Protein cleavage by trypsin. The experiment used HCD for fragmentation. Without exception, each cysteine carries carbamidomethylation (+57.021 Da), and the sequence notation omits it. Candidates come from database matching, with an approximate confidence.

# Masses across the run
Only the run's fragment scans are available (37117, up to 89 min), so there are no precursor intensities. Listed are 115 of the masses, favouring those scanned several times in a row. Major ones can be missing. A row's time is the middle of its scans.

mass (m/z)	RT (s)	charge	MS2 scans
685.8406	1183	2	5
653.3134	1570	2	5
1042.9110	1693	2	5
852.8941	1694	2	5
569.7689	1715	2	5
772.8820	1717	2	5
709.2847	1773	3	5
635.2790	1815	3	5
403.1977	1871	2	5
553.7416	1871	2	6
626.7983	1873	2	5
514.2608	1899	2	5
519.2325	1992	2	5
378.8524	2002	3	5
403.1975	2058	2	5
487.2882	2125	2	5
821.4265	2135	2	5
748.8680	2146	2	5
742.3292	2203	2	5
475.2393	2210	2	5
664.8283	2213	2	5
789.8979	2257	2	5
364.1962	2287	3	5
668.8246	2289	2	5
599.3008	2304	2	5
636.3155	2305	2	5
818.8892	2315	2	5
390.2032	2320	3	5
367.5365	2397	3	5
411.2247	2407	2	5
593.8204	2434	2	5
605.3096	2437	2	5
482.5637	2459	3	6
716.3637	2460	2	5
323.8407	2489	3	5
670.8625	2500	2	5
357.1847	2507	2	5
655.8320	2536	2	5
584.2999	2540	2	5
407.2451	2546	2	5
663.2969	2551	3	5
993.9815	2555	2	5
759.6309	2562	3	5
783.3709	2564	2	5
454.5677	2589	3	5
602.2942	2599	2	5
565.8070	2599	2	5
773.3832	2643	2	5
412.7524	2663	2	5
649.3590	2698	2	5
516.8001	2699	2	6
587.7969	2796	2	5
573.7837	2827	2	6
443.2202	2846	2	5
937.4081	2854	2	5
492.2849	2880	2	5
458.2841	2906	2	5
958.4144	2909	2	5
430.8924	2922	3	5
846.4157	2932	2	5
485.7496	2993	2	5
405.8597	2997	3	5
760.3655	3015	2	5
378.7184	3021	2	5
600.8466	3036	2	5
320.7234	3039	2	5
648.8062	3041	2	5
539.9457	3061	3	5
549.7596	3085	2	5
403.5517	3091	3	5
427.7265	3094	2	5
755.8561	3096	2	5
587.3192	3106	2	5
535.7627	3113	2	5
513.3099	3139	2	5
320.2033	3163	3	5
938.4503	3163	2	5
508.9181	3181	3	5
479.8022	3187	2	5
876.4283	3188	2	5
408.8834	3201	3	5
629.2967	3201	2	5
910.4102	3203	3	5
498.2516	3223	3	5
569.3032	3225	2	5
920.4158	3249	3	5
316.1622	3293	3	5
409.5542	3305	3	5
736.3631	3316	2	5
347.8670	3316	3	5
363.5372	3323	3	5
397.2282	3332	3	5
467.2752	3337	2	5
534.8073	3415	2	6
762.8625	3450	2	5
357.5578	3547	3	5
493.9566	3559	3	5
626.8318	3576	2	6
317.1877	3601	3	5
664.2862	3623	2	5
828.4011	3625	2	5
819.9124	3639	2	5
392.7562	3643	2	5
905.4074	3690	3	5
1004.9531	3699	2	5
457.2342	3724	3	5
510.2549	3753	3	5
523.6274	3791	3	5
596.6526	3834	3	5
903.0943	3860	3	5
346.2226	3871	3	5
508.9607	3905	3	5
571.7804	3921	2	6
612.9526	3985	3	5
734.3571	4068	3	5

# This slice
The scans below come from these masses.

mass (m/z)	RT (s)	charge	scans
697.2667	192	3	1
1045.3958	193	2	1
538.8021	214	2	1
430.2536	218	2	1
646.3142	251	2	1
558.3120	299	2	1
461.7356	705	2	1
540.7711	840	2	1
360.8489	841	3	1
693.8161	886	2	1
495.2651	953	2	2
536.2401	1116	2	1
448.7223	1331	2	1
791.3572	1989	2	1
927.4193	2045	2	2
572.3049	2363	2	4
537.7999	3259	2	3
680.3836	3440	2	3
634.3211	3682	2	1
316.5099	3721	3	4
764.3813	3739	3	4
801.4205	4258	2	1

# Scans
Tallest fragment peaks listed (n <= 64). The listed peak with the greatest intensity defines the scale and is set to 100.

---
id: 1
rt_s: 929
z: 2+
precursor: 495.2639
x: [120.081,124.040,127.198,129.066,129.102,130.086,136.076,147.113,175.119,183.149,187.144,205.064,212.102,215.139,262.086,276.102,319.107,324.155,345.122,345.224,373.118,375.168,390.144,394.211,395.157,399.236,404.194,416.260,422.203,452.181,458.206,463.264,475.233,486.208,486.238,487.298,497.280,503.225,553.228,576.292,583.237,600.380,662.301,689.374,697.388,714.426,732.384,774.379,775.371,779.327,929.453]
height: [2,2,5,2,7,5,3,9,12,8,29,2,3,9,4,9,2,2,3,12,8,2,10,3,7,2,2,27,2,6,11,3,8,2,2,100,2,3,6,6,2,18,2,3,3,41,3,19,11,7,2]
Identified fragments:
175.119 → y1+ +R
345.224 → y3+ +GL
416.260 → y4+ +A
487.298 → y5+ +A
600.380 → y6+ +I
714.426 → y7+ +N
129.066 → b2+ +AG
276.102 → b3+ +M[Oxidation]
390.144 → b4+ +N
503.225 → b5+ +I
399.236 → y4-NH3+
212.102 → b3-CH4SO+
373.118 → b4-NH3+
475.233 → a5+
463.264 → precursor-CH4SO++
205.064 → internal GM[Oxidation]
262.086 → internal M[Oxidation]N
319.107 → internal GM[Oxidation]N
375.168 → internal M[Oxidation]NI
Sequence: AGM[Oxidation]NIAAGLR
ID confidence: 0.99

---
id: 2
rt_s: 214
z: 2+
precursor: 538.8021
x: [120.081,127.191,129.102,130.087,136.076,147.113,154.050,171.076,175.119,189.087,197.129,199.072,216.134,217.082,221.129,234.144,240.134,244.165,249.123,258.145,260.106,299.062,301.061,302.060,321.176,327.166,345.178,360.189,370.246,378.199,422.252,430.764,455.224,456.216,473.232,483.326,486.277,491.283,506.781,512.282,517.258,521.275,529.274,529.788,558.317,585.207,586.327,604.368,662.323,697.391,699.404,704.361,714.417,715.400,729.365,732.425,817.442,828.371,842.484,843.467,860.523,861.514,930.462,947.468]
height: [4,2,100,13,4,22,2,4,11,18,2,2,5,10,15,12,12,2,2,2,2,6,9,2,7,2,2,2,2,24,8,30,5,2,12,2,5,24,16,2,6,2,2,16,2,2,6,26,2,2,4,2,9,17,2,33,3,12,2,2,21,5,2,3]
Identified fragments:
147.113 → y1+ +K
234.144 → y2+ +S
321.176 → y3+ +S
378.199 → y4+ +G
491.283 → y5+ +L
604.368 → y6+ +I
732.425 → y7+ +Q
860.523 → y8+ +K
430.764 → y8++
217.082 → b2+ +SE
345.178 → b3+ +K
473.232 → b4+ +Q
699.404 → b6+ +IL
129.102 → y1-H2O+
130.087 → y1-NH3+
216.134 → y2-H2O+
360.189 → y4-H2O+
714.417 → y7-H2O+
715.400 → y7-NH3+
422.252 → y8-NH3++
486.277 → y9-H2O++
199.072 → b2-H2O+
327.166 → b3-H2O+
455.224 → b4-H2O+
189.087 → a2+
240.134 → internal EK-H2O
258.145 → internal EK
370.246 → internal KQI
483.326 → internal KQIL
Sequence: SEKQILGSSK
ID confidence: 0.99

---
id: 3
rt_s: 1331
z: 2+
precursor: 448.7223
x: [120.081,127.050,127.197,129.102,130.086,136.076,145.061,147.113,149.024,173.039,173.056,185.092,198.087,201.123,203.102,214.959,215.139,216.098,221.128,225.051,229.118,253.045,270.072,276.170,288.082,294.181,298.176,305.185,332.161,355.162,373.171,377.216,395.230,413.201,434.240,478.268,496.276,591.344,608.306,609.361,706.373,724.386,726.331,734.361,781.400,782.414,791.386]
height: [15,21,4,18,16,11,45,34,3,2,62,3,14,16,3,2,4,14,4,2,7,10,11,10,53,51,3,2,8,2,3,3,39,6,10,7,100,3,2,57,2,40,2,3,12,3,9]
Identified fragments:
147.113 → y1+ +K
294.181 → y2+ +F
395.230 → y3+ +T
496.276 → y4+ +T
609.361 → y5+ +I
305.185 → y5++
724.386 → y6+ +D
173.056 → b2+ +DG
288.082 → b3+ +D
129.102 → y1-H2O+
130.086 → y1-NH3+
276.170 → y2-H2O+
377.216 → y3-H2O+
478.268 → y4-H2O+
591.344 → y5-H2O+
706.373 → y6-H2O+
270.072 → b3-H2O+
145.061 → a2+
185.092 → internal TT-H2O
201.123 → internal DI-CO
203.102 → internal TT
215.139 → internal IT
229.118 → internal DI
120.081 → Imm-F
Sequence: DGDITTFK
ID confidence: 0.99

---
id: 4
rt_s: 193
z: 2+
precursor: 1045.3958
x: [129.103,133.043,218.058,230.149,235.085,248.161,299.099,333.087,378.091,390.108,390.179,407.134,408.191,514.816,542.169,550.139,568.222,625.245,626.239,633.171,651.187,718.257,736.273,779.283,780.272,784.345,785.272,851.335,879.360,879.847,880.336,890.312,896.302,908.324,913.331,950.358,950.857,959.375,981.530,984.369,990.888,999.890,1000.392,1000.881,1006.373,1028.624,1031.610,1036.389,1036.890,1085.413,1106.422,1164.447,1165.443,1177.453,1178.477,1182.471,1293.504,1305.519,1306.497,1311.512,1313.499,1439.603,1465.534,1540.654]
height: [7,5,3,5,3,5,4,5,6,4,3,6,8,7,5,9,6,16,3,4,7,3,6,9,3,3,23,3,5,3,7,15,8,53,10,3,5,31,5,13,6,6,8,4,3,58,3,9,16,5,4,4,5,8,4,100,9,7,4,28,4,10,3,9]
Identified fragments:
248.161 → y2+ +TK
408.191 → y3+ +C
568.222 → y4+ +C
625.245 → y5+ +G
785.272 → y6+ +C
913.331 → y7+ +Q
984.369 → y8+ +A
1085.413 → y9+ +T
1182.471 → y10+ +P
1311.512 → y11+ +E
1439.603 → y12+ +K
1540.654 → y13+ +T
879.360 → y15++ +GC
959.375 → y16++ +C
333.087 → b3+ +GDC
390.108 → b4+ +G
550.139 → b5+ +C
651.187 → b6+ +T
779.283 → b7+ +K
908.324 → b8+ +E
1106.422 → b10+ +PT
1177.453 → b11+ +A
1305.519 → b12+ +Q
129.103 → y1-H2O+
230.149 → y2-H2O+
390.179 → y3-H2O+
896.302 → y7-NH3+
1165.443 → y10-NH3+
1293.504 → y11-H2O+
950.358 → y16-H2O++
950.857 → y16-NH3++
633.171 → b6-H2O+
890.312 → b8-H2O+
1036.389 → precursor-H2O++
1036.890 → precursor-NH3++
218.058 → internal CG
378.091 → internal CGC
133.043 → Imm-C(cam)
Sequence: GDCGCTKEPTAQCGCCTK
ID confidence: 0.99

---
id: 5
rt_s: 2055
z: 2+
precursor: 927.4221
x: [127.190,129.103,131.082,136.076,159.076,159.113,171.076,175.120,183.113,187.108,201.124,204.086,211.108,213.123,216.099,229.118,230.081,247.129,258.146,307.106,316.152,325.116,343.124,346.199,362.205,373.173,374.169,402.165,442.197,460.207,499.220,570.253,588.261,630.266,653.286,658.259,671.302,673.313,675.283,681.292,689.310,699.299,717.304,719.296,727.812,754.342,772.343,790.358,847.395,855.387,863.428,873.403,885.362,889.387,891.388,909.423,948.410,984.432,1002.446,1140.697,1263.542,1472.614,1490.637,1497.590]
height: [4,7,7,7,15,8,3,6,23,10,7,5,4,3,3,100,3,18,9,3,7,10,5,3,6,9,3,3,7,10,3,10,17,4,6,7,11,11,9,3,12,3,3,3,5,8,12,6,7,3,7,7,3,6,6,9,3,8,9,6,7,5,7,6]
Identified fragments: no assignments
Sequence: not identified

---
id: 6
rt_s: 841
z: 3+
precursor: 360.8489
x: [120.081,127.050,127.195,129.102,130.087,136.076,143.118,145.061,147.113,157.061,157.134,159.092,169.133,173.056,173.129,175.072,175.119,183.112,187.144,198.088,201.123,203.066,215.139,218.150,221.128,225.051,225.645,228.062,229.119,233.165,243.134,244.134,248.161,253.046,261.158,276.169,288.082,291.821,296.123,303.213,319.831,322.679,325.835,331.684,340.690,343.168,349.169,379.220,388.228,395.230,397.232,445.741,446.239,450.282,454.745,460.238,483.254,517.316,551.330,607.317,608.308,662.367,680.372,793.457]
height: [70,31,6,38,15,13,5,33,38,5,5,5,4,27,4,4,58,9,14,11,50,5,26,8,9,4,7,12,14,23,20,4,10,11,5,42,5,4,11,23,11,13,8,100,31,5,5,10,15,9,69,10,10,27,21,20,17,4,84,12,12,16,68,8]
Identified fragments:
175.119 → y1+ +R
303.213 → y2+ +K
450.282 → y3+ +F
225.645 → y3++
551.330 → y4+ +T
276.169 → y4++
680.372 → y5+ +E
340.690 → y5++
793.457 → y6+ +L
397.232 → y6++
454.745 → y7++ +D
483.254 → y8++ +G
173.056 → b2+ +DG
288.082 → b3+ +D
662.367 → y5-H2O+
331.684 → y5-H2O++
388.228 → y6-H2O++
445.741 → y7-H2O++
145.061 → a2+
201.123 → internal DL-CO
215.139 → internal LE-CO
229.119 → internal DL
243.134 → internal LE
120.081 → Imm-F
446.239 → y7-H2O++ M+1
Sequence: DGDLETFKR
ID confidence: 0.99

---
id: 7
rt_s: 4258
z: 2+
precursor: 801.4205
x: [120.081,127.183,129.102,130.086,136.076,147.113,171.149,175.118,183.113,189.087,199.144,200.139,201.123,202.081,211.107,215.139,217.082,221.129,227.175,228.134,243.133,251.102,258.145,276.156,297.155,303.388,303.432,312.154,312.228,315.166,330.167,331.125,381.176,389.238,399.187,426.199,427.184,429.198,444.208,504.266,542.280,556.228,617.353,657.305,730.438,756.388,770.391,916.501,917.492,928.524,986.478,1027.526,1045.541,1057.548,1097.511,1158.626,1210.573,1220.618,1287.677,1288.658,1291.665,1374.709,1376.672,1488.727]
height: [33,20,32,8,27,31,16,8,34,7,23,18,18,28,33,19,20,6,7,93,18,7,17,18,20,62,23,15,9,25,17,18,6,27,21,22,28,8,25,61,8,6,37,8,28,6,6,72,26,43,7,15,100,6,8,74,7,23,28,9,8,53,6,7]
Identified fragments:
147.113 → y1+ +K
276.156 → y2+ +E
389.238 → y3+ +L
504.266 → y4+ +D
617.353 → y5+ +I
730.438 → y6+ +L
916.501 → y8+ +DA
1045.541 → y9+ +E
1158.626 → y10+ +L
1287.677 → y11+ +E
1374.709 → y12+ +S
1488.727 → y13+ +N
228.134 → b2+ +LN
315.166 → b3+ +S
444.208 → b4+ +E
129.102 → y1-H2O+
130.086 → y1-NH3+
258.145 → y2-H2O+
1027.526 → y9-H2O+
211.107 → b2-NH3+
297.155 → b3-H2O+
426.199 → b4-H2O+
427.184 → b4-NH3+
200.139 → a2+
189.087 → internal SE-CO
202.081 → internal NS
215.139 → internal EL-CO
217.082 → internal SE
227.175 → internal LI
243.133 → internal EL
312.154 → internal SEL-H2O
330.167 → internal SEL
331.125 → internal NSE
429.198 → internal LEDA
Sequence: LNSELEDALIDLEK
ID confidence: 0.99

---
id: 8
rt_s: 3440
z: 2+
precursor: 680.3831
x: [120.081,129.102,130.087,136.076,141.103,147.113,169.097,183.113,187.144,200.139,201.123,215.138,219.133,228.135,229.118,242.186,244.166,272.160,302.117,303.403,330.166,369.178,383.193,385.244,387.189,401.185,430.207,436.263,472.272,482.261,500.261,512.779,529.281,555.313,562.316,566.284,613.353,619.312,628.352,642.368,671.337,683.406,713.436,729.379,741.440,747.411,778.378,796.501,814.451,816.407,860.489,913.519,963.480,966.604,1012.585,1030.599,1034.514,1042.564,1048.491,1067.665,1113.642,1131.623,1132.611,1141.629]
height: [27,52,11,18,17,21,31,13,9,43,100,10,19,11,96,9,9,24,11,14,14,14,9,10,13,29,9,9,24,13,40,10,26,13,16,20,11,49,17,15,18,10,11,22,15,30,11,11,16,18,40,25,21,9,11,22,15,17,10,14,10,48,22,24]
Identified fragments:
219.133 → y2+ +VT
619.312 → y6+
747.411 → y7+ +K
860.489 → y8+ +L
1030.599 → y10+ +GI
229.118 → b2+ +VE
330.166 → b3+ +T
387.189 → b4+ +G
613.353 → b6+ +IL
741.440 → b7+ +K
1042.564 → b10+ +PGM[Oxidation]
1141.629 → b11+ +V
555.313 → y6-CH4SO+
683.406 → y7-CH4SO+
966.604 → y10-CH4SO+
1012.585 → y10-H2O+
1113.642 → y11-H2O+
369.178 → b4-H2O+
482.261 → b5-H2O+
512.779 → b10-H2O++
562.316 → b11-H2O++
201.123 → a2+
242.186 → internal LK
272.160 → internal TGI
302.117 → internal PGM[Oxidation]
385.244 → internal TGIL
401.185 → internal PGM[Oxidation]V
Sequence: VETGILKPGM[Oxidation]VVT
ID confidence: 0.75
Lower-ranked matches: VETGILKP[Oxidation]GMVVT (confidence 0.25)

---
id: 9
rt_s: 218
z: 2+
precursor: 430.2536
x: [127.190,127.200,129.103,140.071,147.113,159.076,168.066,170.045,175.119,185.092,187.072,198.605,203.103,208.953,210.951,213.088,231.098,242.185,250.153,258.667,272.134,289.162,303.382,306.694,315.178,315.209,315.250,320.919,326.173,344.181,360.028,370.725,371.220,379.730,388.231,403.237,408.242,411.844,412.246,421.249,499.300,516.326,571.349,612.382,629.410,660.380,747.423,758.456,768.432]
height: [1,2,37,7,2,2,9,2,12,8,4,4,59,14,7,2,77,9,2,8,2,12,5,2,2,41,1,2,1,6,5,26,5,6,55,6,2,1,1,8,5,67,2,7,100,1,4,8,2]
Identified fragments:
175.119 → y1+ +R
289.162 → y2+ +N
388.231 → y3+ +V
516.326 → y4+ +K
258.667 → y4++
629.410 → y5+ +L
315.209 → y5++
758.456 → y6+ +E
379.730 → y6++
231.098 → b2+ +TE
344.181 → b3+ +L
571.349 → b5+ +KV
272.134 → y2-NH3+
499.300 → y4-NH3+
250.153 → y4-NH3++
612.382 → y5-NH3+
306.694 → y5-NH3++
370.725 → y6-H2O++
371.220 → y6-NH3++
213.088 → b2-H2O+
326.173 → b3-H2O+
203.103 → a2+
421.249 → precursor-H2O++
242.185 → internal LK
Sequence: TELKVNR
ID confidence: 0.99

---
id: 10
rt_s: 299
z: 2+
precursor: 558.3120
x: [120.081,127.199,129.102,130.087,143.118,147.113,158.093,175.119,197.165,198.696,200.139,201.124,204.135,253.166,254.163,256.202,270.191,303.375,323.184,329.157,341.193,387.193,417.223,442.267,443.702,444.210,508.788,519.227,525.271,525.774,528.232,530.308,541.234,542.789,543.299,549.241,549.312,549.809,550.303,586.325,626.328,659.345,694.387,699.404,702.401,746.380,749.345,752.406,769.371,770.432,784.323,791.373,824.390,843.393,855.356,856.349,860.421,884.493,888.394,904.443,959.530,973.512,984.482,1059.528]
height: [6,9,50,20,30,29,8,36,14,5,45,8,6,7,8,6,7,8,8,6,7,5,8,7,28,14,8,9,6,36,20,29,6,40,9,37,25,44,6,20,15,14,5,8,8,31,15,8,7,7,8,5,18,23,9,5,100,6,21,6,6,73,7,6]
Identified fragments:
175.119 → y1+ +R
417.223 → y4+ +ANG
530.308 → y5+ +L
659.345 → y6+ +E
746.380 → y7+ +S
860.421 → y8+ +N
973.512 → y9+ +L
256.202 → b2+ +K[Methyl]L
586.325 → b5+ +NSE
699.404 → b6+ +L
770.432 → b7+ +A
884.493 → b8+ +N
158.093 → y1-NH3+
329.157 → y3-NH3+
843.393 → y8-NH3+
549.312 → precursor-H2O++
549.809 → precursor-NH3++
444.210 → internal LNSE
Sequence: K[Methyl]LNSELANGR
ID confidence: 0.45
Lower-ranked matches: K[Methyl]LNSEIANGR (confidence 0.45)

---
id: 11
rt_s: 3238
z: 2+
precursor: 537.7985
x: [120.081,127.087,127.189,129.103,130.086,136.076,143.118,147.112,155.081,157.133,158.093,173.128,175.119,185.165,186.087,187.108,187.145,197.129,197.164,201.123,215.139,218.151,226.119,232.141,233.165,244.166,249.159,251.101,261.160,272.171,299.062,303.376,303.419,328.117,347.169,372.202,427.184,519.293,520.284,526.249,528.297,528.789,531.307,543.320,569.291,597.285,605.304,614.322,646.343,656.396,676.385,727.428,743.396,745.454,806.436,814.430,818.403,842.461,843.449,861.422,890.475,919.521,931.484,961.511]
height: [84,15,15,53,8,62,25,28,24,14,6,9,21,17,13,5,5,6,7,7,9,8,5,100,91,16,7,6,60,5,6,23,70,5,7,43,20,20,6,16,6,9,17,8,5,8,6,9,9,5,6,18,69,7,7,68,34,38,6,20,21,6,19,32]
Identified fragments:
147.112 → y1+ +K
218.151 → y2+ +A
646.343 → y6+
743.396 → y7+ +P
372.202 → y7++
814.430 → y8+ +A
961.511 → y9+ +F
261.160 → b2+ +IF
129.103 → y1-H2O+
130.086 → y1-NH3+
201.123 → y2-NH3+
233.165 → a2+
528.789 → precursor-H2O++
328.117 → internal PDD
427.184 → internal PDDV
526.249 → internal PDDVV
597.285 → internal PDDVVA
120.081 → Imm-F
Sequence: IFAPDDVVAK
ID confidence: 0.99

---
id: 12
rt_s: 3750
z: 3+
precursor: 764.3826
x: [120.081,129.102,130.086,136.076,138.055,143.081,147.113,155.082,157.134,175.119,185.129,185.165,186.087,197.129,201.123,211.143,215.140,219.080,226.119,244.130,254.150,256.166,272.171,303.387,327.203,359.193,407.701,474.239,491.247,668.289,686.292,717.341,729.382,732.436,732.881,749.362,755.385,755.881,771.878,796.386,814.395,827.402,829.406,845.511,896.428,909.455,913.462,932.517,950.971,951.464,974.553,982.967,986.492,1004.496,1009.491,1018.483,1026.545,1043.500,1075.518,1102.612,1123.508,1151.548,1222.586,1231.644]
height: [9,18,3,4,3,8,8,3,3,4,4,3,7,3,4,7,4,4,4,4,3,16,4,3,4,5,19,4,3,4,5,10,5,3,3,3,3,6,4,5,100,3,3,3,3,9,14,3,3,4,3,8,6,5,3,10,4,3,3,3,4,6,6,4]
Identified fragments:
147.113 → y1+ +K
491.247 → y4+ +QSE
717.341 → y6+ +PE
814.395 → y7+ +P
407.701 → y7++
913.462 → y8+ +V
1026.545 → y9+ +I
909.455 → y16++
982.967 → y17++ +M[Oxidation]
1018.483 → y18++ +A
143.081 → b2+ +AA
256.166 → b3+ +L
327.203 → b4+ +A
474.239 → b5+ +M[Oxidation]
749.362 → b7+ +FQ
129.102 → y1-H2O+
130.086 → y1-NH3+
796.386 → y7-H2O+
896.428 → y8-NH3+
827.402 → y15-NH3++
950.971 → y17-CH4SO++
986.492 → y18-CH4SO++
157.134 → internal AL-CO
185.129 → internal AL
186.087 → internal QG
197.129 → internal VP
219.080 → internal AM[Oxidation]
244.130 → internal DK
668.289 → internal PPEQSE
120.081 → Imm-F
Sequence: AALAM[Oxidation]FQGSEDKIVPPEQSEK
ID confidence: 0.99

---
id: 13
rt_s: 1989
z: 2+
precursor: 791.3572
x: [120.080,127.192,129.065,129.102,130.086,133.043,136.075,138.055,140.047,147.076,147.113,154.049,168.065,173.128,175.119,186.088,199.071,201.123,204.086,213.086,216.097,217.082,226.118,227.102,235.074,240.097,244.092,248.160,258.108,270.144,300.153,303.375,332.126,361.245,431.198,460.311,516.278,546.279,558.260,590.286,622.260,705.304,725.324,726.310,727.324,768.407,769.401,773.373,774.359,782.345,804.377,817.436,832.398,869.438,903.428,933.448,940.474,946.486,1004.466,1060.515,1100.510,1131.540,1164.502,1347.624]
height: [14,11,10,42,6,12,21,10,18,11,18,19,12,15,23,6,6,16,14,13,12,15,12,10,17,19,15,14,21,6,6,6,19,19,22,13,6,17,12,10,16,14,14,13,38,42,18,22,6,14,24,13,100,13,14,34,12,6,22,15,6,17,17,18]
Identified fragments:
147.113 → y1+ +K
546.279 → y5+
817.436 → y8+ +SAL
946.486 → y9+ +E
1060.515 → y10+ +N
1131.540 → y11+ +A
1347.624 → y13+ +SE
235.074 → b2+ +SM[Oxidation]
129.102 → y1-H2O+
130.086 → y1-NH3+
258.108 → b3-CH4SO+
782.345 → precursor-H2O++
Sequence: SM[Oxidation]SEANESALGDLNK
ID confidence: 0.90

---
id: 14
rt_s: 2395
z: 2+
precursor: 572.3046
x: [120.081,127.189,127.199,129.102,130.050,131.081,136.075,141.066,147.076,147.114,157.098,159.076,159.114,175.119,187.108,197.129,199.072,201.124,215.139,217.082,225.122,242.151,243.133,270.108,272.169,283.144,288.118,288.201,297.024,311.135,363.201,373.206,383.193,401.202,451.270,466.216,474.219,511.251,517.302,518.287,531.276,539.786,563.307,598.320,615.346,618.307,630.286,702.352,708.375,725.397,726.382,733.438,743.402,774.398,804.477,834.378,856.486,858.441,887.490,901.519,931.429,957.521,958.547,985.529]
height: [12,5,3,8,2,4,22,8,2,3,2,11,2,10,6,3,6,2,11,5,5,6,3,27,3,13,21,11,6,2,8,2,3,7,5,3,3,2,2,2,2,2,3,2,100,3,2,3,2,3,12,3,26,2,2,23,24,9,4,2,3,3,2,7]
Identified fragments:
175.119 → y1+ +R
288.201 → y2+ +L
518.287 → y4+ +TE
615.346 → y5+ +P
743.402 → y6+ +Q
856.486 → y7+ +L
985.529 → y8+ +E
159.076 → b2+ +AS
288.118 → b3+ +E
401.202 → b4+ +L
598.320 → y5-NH3+
725.397 → y6-H2O+
726.382 → y6-NH3+
363.201 → y6-H2O++
141.066 → b2-H2O+
270.108 → b3-H2O+
383.193 → b4-H2O+
511.251 → b5-H2O+
131.081 → a2+
373.206 → a4+
199.072 → internal SE-H2O
215.139 → internal EL-CO
217.082 → internal SE
225.122 → internal EL-H2O
242.151 → internal LQ
243.133 → internal EL
Sequence: ASELQPTELR
ID confidence: 0.99

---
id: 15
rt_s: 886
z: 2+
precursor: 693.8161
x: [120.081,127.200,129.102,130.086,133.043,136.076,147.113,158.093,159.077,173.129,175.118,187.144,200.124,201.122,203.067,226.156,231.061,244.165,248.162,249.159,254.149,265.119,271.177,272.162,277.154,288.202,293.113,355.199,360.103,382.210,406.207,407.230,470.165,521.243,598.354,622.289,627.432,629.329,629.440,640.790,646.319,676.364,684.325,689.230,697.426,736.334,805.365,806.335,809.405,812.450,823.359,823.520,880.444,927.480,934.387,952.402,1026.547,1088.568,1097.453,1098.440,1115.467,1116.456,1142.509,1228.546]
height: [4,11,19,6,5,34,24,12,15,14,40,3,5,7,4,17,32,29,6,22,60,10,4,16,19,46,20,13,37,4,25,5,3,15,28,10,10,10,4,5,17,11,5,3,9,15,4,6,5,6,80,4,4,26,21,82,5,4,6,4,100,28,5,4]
Identified fragments:
147.113 → y1+ +K
406.207 → y3+ +CV
521.243 → y4+ +D
622.289 → y5+ +T
736.334 → y6+ +N
823.359 → y7+ +S
952.402 → y8+ +E
1115.467 → y9+ +Y
1228.546 → y10+ +I
159.077 → b2+ +AS
272.162 → b3+ +I
129.102 → y1-H2O+
130.086 → y1-NH3+
805.365 → y7-H2O+
806.335 → y7-NH3+
934.387 → y8-H2O+
1097.453 → y9-H2O+
1098.440 → y9-NH3+
254.149 → b3-H2O+
244.165 → a3+
173.129 → internal SI-CO
201.122 → internal SI
249.159 → internal IY-CO
265.119 → internal YE-CO
277.154 → internal IY
293.113 → internal YE
133.043 → Imm-C(cam)
136.076 → Imm-Y
Sequence: ASIYESNTDCVK
ID confidence: 0.99

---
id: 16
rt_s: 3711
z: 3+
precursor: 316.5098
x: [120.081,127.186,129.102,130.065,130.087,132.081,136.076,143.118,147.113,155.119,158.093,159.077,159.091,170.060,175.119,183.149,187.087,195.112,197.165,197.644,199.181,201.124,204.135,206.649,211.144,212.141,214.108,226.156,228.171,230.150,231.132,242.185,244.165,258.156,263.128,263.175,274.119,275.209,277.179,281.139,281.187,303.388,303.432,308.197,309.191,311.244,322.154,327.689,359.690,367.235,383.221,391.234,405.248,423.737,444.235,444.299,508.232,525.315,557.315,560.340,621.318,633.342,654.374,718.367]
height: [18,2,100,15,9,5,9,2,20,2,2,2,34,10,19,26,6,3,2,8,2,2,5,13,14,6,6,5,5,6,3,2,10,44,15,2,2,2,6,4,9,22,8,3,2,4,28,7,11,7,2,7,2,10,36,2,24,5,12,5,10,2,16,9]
Identified fragments:
175.119 → y1+ +R
322.154 → y2+ +M[Oxidation]
508.232 → y3+ +W
621.318 → y4+ +L
718.367 → y5+ +P
359.690 → y5++
423.737 → y6++ +K
230.150 → b2+ +TK
158.093 → y1-NH3+
258.156 → y2-CH4SO+
444.235 → y3-CH4SO+
557.315 → y4-CH4SO+
654.374 → y5-CH4SO+
327.689 → y5-CH4SO++
212.141 → b2-H2O+
309.191 → b3-H2O+
525.315 → internal KPLW
159.091 → Imm-W
Sequence: TKPLWM[Oxidation]R
ID confidence: 0.99

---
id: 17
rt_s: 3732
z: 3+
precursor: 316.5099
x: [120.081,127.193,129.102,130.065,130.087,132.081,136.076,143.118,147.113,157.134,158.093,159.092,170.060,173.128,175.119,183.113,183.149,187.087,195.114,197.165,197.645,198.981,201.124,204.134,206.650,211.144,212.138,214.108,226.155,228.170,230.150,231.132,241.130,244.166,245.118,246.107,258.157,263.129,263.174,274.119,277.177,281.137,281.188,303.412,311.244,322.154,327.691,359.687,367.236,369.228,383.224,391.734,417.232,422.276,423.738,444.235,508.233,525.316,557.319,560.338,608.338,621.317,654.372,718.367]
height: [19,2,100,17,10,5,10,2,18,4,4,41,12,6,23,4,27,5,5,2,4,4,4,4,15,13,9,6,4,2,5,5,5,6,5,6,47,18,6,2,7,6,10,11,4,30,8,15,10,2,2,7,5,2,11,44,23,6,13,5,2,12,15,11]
The same precursor as scan 16 and at about the same time. The peaks in common include scan 16's b2+, y1+, y2+, y3+, y4+, y5+, y5++ and y6++.
Identified fragments:
175.119 → y1+ +R
322.154 → y2+ +M[Oxidation]
508.233 → y3+ +W
621.317 → y4+ +L
718.367 → y5+ +P
359.687 → y5++
423.738 → y6++ +K
230.150 → b2+ +TK
158.093 → y1-NH3+
258.157 → y2-CH4SO+
444.235 → y3-CH4SO+
246.107 → y3-NH3++
557.319 → y4-CH4SO+
654.372 → y5-CH4SO+
327.691 → y5-CH4SO++
391.734 → y6-CH4SO++
212.138 → b2-H2O+
422.276 → b4-H2O+
525.316 → internal KPLW
159.092 → Imm-W
Sequence: TKPLWM[Oxidation]R
ID confidence: 0.99

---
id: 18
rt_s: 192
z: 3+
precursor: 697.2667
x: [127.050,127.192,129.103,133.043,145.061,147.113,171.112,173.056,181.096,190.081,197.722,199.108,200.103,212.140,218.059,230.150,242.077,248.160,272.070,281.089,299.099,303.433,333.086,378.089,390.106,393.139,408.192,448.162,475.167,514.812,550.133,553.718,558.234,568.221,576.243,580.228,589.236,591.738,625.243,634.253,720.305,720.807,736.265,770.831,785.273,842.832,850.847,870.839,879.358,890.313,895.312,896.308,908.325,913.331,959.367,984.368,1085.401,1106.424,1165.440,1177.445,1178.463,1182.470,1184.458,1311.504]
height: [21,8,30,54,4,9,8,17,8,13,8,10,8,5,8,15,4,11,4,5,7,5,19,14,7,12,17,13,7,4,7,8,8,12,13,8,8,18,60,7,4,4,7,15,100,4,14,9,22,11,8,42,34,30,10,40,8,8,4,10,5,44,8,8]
Same neutral mass as scan 4, at another charge and at about the same time. Recurring here: that scan's y5+, y6+, y7+, y8+, y10+, y11+, y15++ and y16++.
Identified fragments:
147.113 → y1+ +K
248.160 → y2+ +T
408.192 → y3+ +C
568.221 → y4+ +C
625.243 → y5+ +G
785.273 → y6+ +C
393.139 → y6++
913.331 → y7+ +Q
984.368 → y8+ +A
1182.470 → y10+ +PT
591.738 → y10++
1311.504 → y11+ +E
720.305 → y12++ +K
770.831 → y13++ +T
850.847 → y14++ +C
879.358 → y15++ +G
959.367 → y16++ +C
173.056 → b2+ +GD
333.086 → b3+ +C
390.106 → b4+ +G
550.133 → b5+ +C
908.325 → b8+ +TKE
1106.424 → b10+ +PT
553.718 → b10++
589.236 → b11++ +A
129.103 → y1-H2O+
230.150 → y2-H2O+
895.312 → y7-H2O+
896.308 → y7-NH3+
448.162 → y7-H2O++
1165.440 → y10-NH3+
870.839 → y15-NH3++
890.313 → b8-H2O+
580.228 → b11-H2O++
145.061 → a2+
171.112 → internal PT-CO
181.096 → internal PT-H2O
199.108 → internal PT
200.103 → internal AQ
218.059 → internal CG
378.089 → internal CGC
558.234 → internal PTAQC
133.043 → Imm-C(cam)
720.807 → y12++ M+1
Sequence: GDCGCTKEPTAQCGCCTK
ID confidence: 0.99

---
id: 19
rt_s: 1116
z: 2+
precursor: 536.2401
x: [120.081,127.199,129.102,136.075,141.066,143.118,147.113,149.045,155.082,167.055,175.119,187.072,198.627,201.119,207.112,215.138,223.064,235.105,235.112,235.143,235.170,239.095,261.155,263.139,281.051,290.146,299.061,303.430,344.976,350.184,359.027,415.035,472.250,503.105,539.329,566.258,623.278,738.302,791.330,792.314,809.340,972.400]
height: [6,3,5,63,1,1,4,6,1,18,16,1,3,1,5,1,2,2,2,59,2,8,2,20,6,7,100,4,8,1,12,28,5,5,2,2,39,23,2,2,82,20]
Identified fragments:
175.119 → y1+ +R
290.146 → y2+ +D
566.258 → y4+ +FE
623.278 → y5+ +G
738.302 → y6+ +D
809.340 → y7+ +A
972.400 → y8+ +Y
263.139 → b2+ +VY
791.330 → y7-H2O+
792.314 → y7-NH3+
235.143 → a2+
187.072 → internal AD
207.112 → internal YA-CO
235.105 → internal YA
120.081 → Imm-F
136.075 → Imm-Y
Sequence: VYADGFEDR
ID confidence: 0.99

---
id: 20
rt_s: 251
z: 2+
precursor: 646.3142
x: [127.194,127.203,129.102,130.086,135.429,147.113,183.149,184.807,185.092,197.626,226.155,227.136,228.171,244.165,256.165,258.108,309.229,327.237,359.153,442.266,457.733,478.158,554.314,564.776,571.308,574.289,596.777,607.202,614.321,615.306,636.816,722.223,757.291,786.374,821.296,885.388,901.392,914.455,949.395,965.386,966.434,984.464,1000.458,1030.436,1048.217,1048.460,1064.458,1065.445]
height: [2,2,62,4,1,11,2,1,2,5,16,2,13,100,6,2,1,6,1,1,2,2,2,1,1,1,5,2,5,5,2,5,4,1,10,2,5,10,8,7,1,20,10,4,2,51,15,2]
Identified fragments:
147.113 → y1+ +K
244.165 → y2+ +P
574.289 → y6+
965.386 → y9+ +DEM[Oxidation]
1064.458 → y10+ +V
596.777 → y11++ +K
228.171 → b2+ +VK
327.237 → b3+ +V
442.266 → b4+ +D
571.308 → b5+ +E
1048.460 → b10+
129.102 → y1-H2O+
130.086 → y1-NH3+
226.155 → y2-H2O+
227.136 → y2-NH3+
901.392 → y9-CH4SO+
1000.458 → y10-CH4SO+
564.776 → y11-CH4SO++
309.229 → b3-H2O+
984.464 → b10-CH4SO+
Sequence: VKVDEM[Oxidation]SGADPK
ID confidence: 0.99

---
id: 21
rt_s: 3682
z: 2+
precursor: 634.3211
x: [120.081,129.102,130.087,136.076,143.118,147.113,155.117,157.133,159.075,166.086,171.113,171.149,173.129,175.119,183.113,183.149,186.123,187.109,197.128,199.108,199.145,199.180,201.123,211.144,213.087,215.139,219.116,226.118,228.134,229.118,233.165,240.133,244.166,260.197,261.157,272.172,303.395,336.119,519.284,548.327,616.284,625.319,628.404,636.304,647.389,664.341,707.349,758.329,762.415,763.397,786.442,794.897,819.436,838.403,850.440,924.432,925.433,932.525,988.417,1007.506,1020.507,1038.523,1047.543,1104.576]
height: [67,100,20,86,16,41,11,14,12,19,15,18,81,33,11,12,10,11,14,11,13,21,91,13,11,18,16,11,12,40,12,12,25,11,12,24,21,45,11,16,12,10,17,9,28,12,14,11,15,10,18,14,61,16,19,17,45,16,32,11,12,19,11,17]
Identified fragments:
175.119 → y1+ +R
272.172 → y2+ +P
647.389 → y5+ +VYI
762.415 → y6+ +D
819.436 → y7+ +G
932.525 → y8+ +L
1047.543 → y9+ +D
1104.576 → y10+ +G
336.119 → b3+ +YGD
625.319 → precursor-H2O++
136.076 → Imm-Y
Sequence: YGDLGDVYIPR
ID confidence: 0.99

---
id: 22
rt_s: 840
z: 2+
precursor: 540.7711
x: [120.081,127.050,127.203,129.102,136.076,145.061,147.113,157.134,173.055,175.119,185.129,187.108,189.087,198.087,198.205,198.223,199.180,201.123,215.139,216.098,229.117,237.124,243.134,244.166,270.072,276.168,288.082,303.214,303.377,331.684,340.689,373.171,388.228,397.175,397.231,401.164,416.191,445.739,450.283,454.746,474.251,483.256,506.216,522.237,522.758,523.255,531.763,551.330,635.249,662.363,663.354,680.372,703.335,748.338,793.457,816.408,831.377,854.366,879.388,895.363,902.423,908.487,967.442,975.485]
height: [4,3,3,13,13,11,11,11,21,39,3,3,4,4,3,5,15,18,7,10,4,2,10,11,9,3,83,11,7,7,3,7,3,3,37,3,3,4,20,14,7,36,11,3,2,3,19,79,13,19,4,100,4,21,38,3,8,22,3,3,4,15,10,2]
Same neutral mass as scan 6, in a different charge state and at about the same time. Shared peaks include that scan's y4+, y4++, y5+, y5++, y6+, y6++, y7++ and y8++.
Identified fragments:
175.119 → y1+ +R
303.214 → y2+ +K
450.283 → y3+ +F
551.330 → y4+ +T
276.168 → y4++
680.372 → y5+ +E
340.689 → y5++
793.457 → y6+ +L
397.231 → y6++
908.487 → y7+ +D
454.746 → y7++
483.256 → y8++ +G
173.055 → b2+ +DG
288.082 → b3+ +D
401.164 → b4+ +L
662.363 → y5-H2O+
331.684 → y5-H2O++
388.228 → y6-H2O++
445.739 → y7-H2O++
474.251 → y8-H2O++
270.072 → b3-H2O+
145.061 → a2+
373.171 → a4+
531.763 → precursor-H2O++
201.123 → internal DL-CO
215.139 → internal LE-CO
229.117 → internal DL
243.134 → internal LE
120.081 → Imm-F
Sequence: DGDLETFKR
ID confidence: 0.99

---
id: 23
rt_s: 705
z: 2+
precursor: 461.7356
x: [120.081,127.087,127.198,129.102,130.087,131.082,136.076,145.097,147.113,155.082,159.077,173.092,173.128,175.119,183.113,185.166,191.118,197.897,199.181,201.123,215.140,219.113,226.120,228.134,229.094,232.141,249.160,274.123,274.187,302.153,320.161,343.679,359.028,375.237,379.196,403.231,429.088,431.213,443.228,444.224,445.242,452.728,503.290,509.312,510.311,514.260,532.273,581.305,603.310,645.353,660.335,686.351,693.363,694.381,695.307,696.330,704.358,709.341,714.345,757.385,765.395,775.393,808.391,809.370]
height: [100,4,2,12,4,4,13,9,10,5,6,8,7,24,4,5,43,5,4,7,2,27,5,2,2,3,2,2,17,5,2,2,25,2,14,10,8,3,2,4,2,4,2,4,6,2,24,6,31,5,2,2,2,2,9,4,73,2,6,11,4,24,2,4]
Identified fragments:
175.119 → y1+ +R
274.187 → y2+ +V
403.231 → y3+ +E
532.273 → y4+ +E
603.310 → y5+ +A
704.358 → y6+ +T
775.393 → y7+ +A
219.113 → b2+ +FA
320.161 → b3+ +T
514.260 → y4-H2O+
686.351 → y6-H2O+
343.679 → y6-H2O++
757.385 → y7-H2O+
379.196 → y7-H2O++
191.118 → a2+
452.728 → precursor-H2O++
145.097 → internal AT-CO
155.082 → internal AT-H2O
173.092 → internal AT
120.081 → Imm-F
Sequence: FATAEEVR
ID confidence: 0.99

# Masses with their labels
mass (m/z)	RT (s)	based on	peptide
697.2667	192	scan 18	GDCGCTKEPTAQCGCCTK
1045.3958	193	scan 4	GDCGCTKEPTAQCGCCTK
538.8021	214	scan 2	SEKQILGSSK
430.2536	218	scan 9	TELKVNR
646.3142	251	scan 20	VKVDEM[Oxidation]SGADPK
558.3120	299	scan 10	K[Methyl]LNSELANGR (I or L uncertain)
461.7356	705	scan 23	FATAEEVR
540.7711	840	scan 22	DGDLETFKR
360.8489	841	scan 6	DGDLETFKR
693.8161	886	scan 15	ASIYESNTDCVK
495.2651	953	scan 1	AGM[Oxidation]NIAAGLR
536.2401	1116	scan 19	VYADGFEDR
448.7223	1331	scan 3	DGDITTFK
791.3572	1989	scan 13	SM[Oxidation]SEANESALGDLNK
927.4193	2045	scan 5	unassigned
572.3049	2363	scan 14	ASELQPTELR
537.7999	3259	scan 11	IFAPDDVVAK
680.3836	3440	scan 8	VETGILKPGM[Oxidation]VVT (site uncertain)
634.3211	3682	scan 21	YGDLGDVYIPR
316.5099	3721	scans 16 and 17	TKPLWM[Oxidation]R
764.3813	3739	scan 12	AALAM[Oxidation]FQGSEDKIVPPEQSEK
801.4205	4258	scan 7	LNSELEDALIDLEK